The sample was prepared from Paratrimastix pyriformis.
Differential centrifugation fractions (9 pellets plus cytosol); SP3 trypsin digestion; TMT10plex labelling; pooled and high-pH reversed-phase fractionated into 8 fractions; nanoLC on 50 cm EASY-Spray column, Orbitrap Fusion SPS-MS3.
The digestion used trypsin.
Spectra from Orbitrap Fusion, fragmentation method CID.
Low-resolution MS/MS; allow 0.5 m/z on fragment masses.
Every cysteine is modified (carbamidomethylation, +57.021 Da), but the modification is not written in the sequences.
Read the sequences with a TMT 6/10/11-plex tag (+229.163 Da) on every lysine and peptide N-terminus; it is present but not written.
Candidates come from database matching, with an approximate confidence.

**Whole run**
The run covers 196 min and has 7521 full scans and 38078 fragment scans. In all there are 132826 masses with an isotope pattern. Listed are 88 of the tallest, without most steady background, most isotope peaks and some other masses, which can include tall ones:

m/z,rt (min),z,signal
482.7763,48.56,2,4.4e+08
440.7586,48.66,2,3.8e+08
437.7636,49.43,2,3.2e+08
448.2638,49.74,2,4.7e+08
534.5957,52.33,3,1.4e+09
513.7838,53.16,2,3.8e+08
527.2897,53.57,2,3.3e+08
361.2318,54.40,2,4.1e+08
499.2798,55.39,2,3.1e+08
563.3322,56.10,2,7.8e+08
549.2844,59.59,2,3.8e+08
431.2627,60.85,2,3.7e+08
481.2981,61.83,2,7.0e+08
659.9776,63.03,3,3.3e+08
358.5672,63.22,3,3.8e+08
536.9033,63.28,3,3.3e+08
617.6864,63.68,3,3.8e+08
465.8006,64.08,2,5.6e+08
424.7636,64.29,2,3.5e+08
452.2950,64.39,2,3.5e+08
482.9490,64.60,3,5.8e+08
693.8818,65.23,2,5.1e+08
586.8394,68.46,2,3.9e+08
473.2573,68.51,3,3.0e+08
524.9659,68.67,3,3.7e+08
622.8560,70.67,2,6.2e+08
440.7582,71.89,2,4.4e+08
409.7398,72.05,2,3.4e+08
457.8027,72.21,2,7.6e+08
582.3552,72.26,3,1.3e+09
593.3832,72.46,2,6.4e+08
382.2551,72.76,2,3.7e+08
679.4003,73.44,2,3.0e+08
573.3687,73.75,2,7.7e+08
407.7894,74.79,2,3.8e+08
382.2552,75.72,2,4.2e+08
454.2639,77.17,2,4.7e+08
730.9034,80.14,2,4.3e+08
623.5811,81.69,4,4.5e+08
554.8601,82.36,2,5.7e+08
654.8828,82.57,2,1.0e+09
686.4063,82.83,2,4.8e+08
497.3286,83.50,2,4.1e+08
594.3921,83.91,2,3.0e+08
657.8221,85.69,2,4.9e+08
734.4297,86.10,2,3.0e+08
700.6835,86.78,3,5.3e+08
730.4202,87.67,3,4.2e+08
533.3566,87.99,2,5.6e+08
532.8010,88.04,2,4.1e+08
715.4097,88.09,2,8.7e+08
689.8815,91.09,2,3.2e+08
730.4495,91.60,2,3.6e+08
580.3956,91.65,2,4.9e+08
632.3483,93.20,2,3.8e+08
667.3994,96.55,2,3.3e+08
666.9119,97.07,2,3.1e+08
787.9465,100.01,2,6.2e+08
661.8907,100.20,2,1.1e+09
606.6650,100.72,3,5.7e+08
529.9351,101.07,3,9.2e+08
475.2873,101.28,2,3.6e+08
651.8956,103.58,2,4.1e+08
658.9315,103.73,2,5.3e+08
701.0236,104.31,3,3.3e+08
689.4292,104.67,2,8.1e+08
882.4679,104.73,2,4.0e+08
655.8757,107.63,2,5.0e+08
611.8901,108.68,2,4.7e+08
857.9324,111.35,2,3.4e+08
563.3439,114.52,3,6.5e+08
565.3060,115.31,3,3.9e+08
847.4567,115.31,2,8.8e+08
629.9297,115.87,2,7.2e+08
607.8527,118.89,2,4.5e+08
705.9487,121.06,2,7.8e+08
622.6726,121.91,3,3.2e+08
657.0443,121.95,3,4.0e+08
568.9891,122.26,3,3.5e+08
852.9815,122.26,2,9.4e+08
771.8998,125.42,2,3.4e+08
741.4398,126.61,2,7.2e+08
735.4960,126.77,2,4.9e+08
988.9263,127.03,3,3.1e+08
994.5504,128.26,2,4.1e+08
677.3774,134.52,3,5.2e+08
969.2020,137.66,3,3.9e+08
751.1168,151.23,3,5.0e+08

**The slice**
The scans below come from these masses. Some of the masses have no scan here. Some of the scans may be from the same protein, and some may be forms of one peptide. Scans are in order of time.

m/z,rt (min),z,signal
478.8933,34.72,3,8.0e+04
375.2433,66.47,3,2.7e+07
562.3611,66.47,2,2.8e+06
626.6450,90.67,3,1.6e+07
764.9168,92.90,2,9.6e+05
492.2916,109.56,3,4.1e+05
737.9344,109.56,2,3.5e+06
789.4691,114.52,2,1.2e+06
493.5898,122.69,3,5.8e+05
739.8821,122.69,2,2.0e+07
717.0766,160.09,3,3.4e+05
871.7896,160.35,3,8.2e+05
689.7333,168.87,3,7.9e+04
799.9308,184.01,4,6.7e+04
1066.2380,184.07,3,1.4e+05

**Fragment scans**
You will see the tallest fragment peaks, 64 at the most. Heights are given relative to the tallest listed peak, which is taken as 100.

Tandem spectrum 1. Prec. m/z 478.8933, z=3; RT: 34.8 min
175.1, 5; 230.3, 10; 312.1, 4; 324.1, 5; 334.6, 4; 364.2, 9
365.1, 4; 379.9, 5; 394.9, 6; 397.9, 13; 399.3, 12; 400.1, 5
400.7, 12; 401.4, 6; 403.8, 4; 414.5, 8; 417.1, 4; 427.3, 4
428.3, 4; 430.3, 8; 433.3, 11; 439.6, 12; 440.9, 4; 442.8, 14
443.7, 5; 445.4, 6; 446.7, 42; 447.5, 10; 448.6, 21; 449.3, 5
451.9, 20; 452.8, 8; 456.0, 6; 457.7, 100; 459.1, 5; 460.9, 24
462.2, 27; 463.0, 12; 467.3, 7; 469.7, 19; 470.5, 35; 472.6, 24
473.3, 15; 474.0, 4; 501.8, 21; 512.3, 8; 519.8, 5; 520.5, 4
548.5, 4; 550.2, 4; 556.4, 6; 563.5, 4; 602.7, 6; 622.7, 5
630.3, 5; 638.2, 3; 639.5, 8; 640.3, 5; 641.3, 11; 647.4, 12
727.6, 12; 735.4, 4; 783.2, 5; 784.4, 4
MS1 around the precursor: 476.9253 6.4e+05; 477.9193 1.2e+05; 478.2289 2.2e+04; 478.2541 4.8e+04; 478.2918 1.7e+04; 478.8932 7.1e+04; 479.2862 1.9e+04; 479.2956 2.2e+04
Likeliest peptide: GACEM[Oxidation]ELSHR
P(correct): 0.85
Other possibilities: something else - 0.15
Assigned peaks:
mz,ion
175.1,y1
394.9,y6^2
397.9,b5^2
399.3,y3
462.2,b6^2
473.3,prec-H2O^3
512.3,y4
641.3,y5
647.4,b4

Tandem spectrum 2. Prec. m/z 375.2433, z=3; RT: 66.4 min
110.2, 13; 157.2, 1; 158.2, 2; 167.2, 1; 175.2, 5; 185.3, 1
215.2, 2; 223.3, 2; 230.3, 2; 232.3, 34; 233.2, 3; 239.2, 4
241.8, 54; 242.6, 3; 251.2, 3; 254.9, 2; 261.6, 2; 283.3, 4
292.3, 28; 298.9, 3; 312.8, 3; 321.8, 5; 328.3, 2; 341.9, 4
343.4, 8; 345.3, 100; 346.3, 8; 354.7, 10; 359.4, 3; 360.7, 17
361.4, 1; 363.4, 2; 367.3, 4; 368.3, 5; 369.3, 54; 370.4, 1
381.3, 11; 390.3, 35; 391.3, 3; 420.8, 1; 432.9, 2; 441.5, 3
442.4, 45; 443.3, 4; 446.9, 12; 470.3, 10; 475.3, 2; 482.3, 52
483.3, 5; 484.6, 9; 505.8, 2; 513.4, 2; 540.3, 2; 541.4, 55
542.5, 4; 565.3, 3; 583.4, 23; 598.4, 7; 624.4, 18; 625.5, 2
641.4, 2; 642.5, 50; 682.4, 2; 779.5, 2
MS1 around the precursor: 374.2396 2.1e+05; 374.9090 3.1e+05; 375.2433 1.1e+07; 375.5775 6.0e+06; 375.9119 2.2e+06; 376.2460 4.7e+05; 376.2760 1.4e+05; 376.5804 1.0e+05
Likeliest peptide: LVVTHLGR
P(correct): 0.99
Assigned peaks:
mz,ion
110.2,imm(H)
175.2,y1
215.2,y2-NH3
232.3,y2
241.8,y4^2
292.3,y5^2
312.8,b4-H2O^2
321.8,b4^2
341.9,y6^2
343.4,b1
345.3,y3
369.3,prec-H2O^3
381.3,b5-H2O^2
390.3,b5^2
442.4,b2
443.3,b2+i
446.9,b6^2
482.3,y4
483.3,y4+i
541.4,b3
542.5,b3+i
583.4,y5
624.4,b4-H2O
625.5,b4-H2O+i
642.5,b4

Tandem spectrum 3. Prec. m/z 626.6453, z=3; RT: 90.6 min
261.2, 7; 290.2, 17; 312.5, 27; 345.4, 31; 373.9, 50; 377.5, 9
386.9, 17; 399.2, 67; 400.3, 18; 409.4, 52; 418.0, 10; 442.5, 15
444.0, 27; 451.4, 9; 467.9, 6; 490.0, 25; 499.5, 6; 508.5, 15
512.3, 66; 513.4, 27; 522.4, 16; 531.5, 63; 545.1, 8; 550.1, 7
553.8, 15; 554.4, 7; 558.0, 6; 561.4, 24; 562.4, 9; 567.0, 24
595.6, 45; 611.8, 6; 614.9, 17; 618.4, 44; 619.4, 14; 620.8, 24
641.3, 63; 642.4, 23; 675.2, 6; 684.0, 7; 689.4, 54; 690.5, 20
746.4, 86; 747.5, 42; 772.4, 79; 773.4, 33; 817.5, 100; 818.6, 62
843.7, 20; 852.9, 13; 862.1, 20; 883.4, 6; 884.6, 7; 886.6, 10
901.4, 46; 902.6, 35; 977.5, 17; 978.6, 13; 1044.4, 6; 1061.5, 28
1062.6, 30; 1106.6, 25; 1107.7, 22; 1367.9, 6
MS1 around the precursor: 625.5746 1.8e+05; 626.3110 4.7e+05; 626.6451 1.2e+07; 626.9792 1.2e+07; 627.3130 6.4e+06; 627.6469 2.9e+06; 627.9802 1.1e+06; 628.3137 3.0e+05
Against scan 1, the neutral mass is about 443.26 Da heavier. Recurring here: that scan's y3, y4 and y5. Shifted by that mass, divided by the ion's charge: that scan's b6^2 to 684.0 (b11^2 here).
Likeliest peptide: FLAGAGACEMELSHR
P(correct): 0.99
Assigned peaks:
mz,ion
345.4,b5^2
386.9,y6^2
399.2,y3
400.3,y3+i
409.4,b7^2
451.4,y7^2
512.3,y4
513.4,y4+i
522.4,y8-H2O^2
531.5,y8^2
553.8,b9^2
558.0,y9-H2O^2
561.4,b3
562.4,b3+i
567.0,y9^2
595.6,y10^2
618.4,b4
620.8,prec-H2O^3
641.3,y5
642.4,y5+i
684.0,b11^2
689.4,b5
690.5,b5+i
746.4,b6
747.5,b6+i
772.4,y6
773.4,y6+i
817.5,b7
818.6,b7+i
852.9,b14^2
883.4,y7-H2O
901.4,y7
977.5,b8
978.6,b8+i
1044.4,y8-NH3
1061.5,y8
1106.6,b9
1107.7,b9+i

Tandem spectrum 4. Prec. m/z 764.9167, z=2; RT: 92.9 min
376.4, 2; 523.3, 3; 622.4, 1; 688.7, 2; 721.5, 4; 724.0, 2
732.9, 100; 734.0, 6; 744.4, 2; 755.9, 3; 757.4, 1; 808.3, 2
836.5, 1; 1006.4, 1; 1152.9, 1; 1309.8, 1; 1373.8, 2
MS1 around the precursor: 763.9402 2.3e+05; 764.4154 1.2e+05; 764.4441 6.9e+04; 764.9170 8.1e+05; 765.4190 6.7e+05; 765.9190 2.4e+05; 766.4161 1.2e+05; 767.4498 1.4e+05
Likeliest peptide: M[Oxidation]MGQDVVFK
P(correct): 0.85
Other possibilities: MM[Oxidation]GQDVVFK - 0.05
The fragments leave the site open.
Assigned peaks (top candidate):
mz,ion
376.4,y1
523.3,y2
622.4,y3
721.5,y4
755.9,prec-H2O^2
808.3,b5
836.5,y5

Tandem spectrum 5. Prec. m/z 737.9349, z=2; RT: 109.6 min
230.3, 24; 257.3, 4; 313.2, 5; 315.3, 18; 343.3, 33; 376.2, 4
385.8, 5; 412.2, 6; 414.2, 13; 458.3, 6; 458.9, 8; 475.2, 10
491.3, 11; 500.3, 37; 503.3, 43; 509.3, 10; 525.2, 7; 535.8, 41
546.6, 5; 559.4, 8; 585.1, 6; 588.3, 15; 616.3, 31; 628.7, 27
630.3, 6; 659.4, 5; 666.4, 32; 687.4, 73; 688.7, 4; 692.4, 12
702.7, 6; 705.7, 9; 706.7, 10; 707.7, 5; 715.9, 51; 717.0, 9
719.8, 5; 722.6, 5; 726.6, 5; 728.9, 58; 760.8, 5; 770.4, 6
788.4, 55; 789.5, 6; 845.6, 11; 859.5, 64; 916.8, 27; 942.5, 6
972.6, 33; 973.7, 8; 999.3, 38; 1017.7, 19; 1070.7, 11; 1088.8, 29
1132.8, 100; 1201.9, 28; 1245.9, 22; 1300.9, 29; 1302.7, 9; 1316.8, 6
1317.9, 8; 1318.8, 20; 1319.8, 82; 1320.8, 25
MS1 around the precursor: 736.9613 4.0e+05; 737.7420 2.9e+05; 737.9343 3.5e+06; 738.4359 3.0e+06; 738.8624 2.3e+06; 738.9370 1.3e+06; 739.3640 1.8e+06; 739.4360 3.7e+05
Likeliest peptide: LCLATGATALVR
P(correct): 0.99
Assigned peaks:
mz,ion
257.3,y2-NH3
315.3,a1
343.3,b1
385.8,y8-H2O^2
458.3,y4
475.2,a2
503.3,b2
559.4,y5
588.3,a3
616.3,b3
630.3,y6
659.4,a4
687.4,y7 or b4
728.9,prec-H2O^2
788.4,y8 or b5
845.6,b6
859.5,y9
972.6,y10
973.7,y10+i
1017.7,b8
1070.7,b9-H2O
1088.8,b9
1132.8,y11
1201.9,b10
1300.9,b11

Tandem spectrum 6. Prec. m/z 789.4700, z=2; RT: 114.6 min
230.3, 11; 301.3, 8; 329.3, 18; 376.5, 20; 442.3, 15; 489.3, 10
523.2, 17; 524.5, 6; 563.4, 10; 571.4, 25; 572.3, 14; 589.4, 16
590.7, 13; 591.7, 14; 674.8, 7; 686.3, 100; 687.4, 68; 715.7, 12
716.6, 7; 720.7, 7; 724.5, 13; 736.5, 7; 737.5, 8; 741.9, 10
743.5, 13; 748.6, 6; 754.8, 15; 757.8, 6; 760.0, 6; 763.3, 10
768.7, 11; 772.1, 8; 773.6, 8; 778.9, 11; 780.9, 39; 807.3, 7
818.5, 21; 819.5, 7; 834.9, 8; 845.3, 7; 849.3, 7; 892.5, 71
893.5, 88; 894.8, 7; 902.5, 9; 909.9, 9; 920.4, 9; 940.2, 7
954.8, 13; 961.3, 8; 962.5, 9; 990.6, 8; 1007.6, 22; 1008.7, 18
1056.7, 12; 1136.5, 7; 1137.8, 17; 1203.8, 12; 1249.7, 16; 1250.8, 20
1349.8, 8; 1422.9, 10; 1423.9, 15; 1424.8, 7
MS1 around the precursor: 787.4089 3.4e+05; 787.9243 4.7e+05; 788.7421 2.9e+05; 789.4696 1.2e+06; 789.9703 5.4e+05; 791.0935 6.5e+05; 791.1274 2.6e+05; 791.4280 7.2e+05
Likeliest peptide: VIEDGVNVFK
P(correct): 0.99
Assigned peaks:
mz,ion
301.3,a1
329.3,b1
442.3,b2
523.2,y2
571.4,b3
686.3,b4
736.5,y4
743.5,b5
818.5,y5-NH3
819.5,y5-NH3+i
892.5,y6
990.6,y7-NH3
1007.6,y7
1008.7,y7+i
1136.5,y8
1249.7,y9

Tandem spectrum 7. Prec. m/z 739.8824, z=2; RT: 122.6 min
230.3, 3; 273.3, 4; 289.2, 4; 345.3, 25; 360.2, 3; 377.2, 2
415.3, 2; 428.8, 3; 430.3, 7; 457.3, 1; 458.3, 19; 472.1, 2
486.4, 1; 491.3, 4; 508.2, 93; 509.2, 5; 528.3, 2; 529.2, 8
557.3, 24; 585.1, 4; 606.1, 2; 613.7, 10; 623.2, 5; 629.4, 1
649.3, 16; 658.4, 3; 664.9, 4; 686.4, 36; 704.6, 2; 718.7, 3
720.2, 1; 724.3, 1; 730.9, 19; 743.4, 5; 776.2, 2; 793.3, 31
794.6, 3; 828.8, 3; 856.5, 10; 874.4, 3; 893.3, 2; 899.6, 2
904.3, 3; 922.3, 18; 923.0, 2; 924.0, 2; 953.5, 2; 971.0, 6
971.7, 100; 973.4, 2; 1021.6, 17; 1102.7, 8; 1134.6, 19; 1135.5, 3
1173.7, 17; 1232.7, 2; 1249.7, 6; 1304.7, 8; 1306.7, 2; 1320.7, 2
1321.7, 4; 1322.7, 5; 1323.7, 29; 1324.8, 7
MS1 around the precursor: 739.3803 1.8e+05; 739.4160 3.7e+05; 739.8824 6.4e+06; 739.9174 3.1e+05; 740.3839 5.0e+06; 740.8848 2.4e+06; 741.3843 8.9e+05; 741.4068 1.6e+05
Likeliest peptide: DLVEGLDMAMR
P(correct): 0.99
Assigned peaks:
mz,ion
289.2,y2-NH3
345.3,b1
377.2,y3
430.3,a2
458.3,b2
491.3,y4-NH3
508.2,y4
509.2,y4+i
529.2,a3
557.3,b3
623.2,y5
658.4,a4
686.4,b4
730.9,prec-H2O^2
743.4,b5
793.3,y7
856.5,b6
904.3,y8-H2O
922.3,y8
971.7,b7
1021.6,y9
1102.7,b8
1134.6,y10
1135.5,y10+i
1173.7,b9
1304.7,b10

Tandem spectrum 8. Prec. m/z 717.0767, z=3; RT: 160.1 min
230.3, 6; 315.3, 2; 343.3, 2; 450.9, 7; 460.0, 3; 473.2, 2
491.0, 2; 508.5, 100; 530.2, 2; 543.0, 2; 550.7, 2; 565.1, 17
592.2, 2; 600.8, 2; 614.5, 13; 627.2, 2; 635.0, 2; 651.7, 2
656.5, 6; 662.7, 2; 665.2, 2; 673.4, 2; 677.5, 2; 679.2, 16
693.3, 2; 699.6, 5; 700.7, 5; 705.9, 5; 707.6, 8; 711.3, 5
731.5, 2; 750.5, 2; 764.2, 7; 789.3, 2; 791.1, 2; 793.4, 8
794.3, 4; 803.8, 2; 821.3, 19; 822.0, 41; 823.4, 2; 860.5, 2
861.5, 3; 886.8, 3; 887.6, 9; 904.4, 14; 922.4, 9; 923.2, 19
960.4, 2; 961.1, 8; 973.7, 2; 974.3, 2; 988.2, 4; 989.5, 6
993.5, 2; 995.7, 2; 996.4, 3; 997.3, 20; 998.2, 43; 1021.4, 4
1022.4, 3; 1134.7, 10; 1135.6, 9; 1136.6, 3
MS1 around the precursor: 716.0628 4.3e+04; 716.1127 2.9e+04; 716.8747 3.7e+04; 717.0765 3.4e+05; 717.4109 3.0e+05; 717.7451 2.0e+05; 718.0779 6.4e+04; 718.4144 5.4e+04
Compared with scan 7, the neutral mass is about 670.46 Da heavier. The peaks in common include scan 7's y7, y8, y9 and y10.
Likeliest peptide: LSIKDLVEGLDMAMR
P(correct): 0.99
Assigned peaks:
mz,ion
343.3,b1
450.9,b4^2
508.5,b5^2 or y4
565.1,b6^2
614.5,b7^2
679.2,b8^2
707.6,b9^2
711.3,prec-H2O^3
764.2,b10^2
793.4,y7
794.3,y7+i
821.3,b11^2
904.4,y14^2 or y8-H2O
922.4,y8
988.2,b14^2
1021.4,y9
1022.4,y9+i
1134.7,y10
1135.6,y10+i

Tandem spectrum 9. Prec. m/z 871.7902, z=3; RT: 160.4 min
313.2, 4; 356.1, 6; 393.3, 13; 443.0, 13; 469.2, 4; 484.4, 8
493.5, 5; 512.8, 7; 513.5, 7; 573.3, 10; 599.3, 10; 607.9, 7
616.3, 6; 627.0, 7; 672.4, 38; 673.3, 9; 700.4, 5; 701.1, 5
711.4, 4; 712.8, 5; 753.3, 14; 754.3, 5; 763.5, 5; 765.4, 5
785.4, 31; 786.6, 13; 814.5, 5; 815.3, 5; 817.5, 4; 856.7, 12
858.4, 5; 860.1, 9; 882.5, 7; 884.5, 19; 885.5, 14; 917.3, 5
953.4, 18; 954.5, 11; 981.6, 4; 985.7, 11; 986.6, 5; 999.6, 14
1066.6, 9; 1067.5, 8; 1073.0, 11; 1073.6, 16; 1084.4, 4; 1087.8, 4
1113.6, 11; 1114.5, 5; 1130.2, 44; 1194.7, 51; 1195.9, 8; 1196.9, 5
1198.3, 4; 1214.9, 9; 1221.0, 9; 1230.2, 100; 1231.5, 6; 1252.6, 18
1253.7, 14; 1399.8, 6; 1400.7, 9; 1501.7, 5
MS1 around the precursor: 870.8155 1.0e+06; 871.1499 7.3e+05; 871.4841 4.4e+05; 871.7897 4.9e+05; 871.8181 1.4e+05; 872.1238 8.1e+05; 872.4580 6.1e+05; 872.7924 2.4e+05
Likeliest peptide: TGANVIVTGATFGEIAEHFIEAH
P(correct): 0.99
Assigned peaks:
mz,ion
356.1,y3
393.3,b6^2
443.0,b7^2
469.2,y4
573.3,b4
607.9,b11^2
616.3,y5
627.0,y11^2
672.4,b5
673.3,b5+i
700.4,y12^2
753.3,y6
754.3,y6+i
765.4,b14-H2O^2
785.4,b6
815.3,y15^2
882.5,y7
884.5,b7
885.5,b7+i
953.4,y8
954.5,y8+i
999.6,b18^2
1066.6,y9
1073.0,b19^2
1113.6,b10 or y21^2
1252.6,y11
1253.7,y11+i
1399.8,y12
1400.7,b13-H2O

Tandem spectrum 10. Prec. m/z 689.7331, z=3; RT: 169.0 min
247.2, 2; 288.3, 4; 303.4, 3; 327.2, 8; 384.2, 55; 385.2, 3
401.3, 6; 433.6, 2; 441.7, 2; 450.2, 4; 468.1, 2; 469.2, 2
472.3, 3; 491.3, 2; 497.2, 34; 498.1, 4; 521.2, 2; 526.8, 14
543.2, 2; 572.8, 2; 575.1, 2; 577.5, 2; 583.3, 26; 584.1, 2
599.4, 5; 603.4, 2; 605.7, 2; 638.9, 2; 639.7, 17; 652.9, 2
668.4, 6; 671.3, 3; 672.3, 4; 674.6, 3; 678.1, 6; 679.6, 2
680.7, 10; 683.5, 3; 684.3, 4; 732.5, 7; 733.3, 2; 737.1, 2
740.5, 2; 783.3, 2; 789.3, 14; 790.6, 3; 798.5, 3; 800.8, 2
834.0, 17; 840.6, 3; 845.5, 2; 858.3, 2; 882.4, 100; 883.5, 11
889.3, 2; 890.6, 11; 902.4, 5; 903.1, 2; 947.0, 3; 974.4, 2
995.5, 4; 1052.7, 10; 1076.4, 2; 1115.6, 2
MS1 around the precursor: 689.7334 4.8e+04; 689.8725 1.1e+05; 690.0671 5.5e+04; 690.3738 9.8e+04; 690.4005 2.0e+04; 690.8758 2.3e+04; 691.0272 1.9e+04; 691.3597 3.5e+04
Likeliest peptide: VAAQPAVDALLGEMALLR
P(correct): 0.98
Assigned peaks:
mz,ion
288.3,y2
384.2,y3-NH3 or b6^2
401.3,y3
472.3,y4
526.8,b9^2
583.3,b10^2
599.4,b4
603.4,y5
639.7,b11^2
732.5,y6
733.3,y6+i
789.3,y7
798.5,b14^2
834.0,b15^2
890.6,b16^2
902.4,y8
947.0,b17^2
1052.7,b9

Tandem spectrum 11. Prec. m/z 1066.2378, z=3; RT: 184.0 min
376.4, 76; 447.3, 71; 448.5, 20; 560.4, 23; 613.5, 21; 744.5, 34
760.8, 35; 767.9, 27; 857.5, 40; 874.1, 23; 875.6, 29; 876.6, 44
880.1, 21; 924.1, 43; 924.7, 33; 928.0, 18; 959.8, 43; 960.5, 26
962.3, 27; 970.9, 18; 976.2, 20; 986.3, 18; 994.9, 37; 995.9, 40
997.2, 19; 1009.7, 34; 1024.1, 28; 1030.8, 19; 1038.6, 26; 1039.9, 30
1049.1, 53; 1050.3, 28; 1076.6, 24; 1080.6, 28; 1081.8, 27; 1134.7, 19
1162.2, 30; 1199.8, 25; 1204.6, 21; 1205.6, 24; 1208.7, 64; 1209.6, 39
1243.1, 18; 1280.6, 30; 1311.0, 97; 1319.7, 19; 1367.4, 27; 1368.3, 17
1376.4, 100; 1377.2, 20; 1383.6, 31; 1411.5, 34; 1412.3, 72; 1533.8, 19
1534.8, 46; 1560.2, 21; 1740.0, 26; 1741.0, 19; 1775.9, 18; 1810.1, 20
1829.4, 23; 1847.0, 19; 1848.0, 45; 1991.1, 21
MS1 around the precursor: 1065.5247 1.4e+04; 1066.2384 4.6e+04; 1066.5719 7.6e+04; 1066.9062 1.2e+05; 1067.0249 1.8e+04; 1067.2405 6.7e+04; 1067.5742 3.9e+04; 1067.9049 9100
Likeliest peptide: ATWGVLSMENTIGDAAAAGIYDSLLAK
P(correct): 0.90
Assigned peaks:
mz,ion
376.4,y1
447.3,y2
448.5,y2+i
560.4,y3
744.5,b5
857.5,b6
875.6,y6
924.1,b16^2
959.8,b17^2
986.3,b18-H2O^2
994.9,b18^2
1038.6,y7
1134.7,y8-NH3
1204.6,b9
1208.7,y9
1209.6,y9+i
1411.5,b26^2
1775.9,b15
1847.0,b16

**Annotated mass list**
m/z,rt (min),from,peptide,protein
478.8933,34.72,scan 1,GACEM[Oxidation]ELSHR,CCT-theta (A0ABQ8UNA1)
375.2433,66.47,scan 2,LVVTHLGR,CCT-theta (A0ABQ8UNA1)
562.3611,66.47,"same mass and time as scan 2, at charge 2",LVVTHLGR,CCT-theta (A0ABQ8UNA1)
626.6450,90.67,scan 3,FLAGAGACEMELSHR,CCT-theta (A0ABQ8UNA1)
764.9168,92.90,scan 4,M[Oxidation]MGQDVVFK (site uncertain),CCT-theta (A0ABQ8UNA1)
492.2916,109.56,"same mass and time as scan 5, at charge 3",LCLATGATALVR,CCT-theta (A0ABQ8UNA1)
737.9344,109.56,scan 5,LCLATGATALVR,CCT-theta (A0ABQ8UNA1)
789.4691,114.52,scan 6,VIEDGVNVFK,CCT-theta (A0ABQ8UNA1)
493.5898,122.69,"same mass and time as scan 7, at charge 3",DLVEGLDMAMR,CCT-theta (A0ABQ8UNA1)
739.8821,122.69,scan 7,DLVEGLDMAMR,CCT-theta (A0ABQ8UNA1)
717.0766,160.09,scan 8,LSIKDLVEGLDMAMR,CCT-theta (A0ABQ8UNA1)
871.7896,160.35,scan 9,TGANVIVTGATFGEIAEHFIEAH,CCT-theta (A0ABQ8UNA1)
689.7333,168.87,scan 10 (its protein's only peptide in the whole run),VAAQPAVDALLGEMALLR,Uncharacterized protein (A0ABQ8UKZ2) (rests on one peptide)
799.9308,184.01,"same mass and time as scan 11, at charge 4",ATWGVLSMENTIGDAAAAGIYDSLLAK,CCT-theta (A0ABQ8UNA1)
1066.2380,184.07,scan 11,ATWGVLSMENTIGDAAAAGIYDSLLAK,CCT-theta (A0ABQ8UNA1)

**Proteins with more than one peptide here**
- Scans 1, 2, 3, 4, 5, 6, 7, 8, 9 and 11: 10 peptides of CCT-theta (PAPYR_2880, A0ABQ8UNA1). These scans cover residues 11-19, 43-50, 111-125, 275-297, 313-324, 382-391, 399-413 and 467-493 of its 535 residues.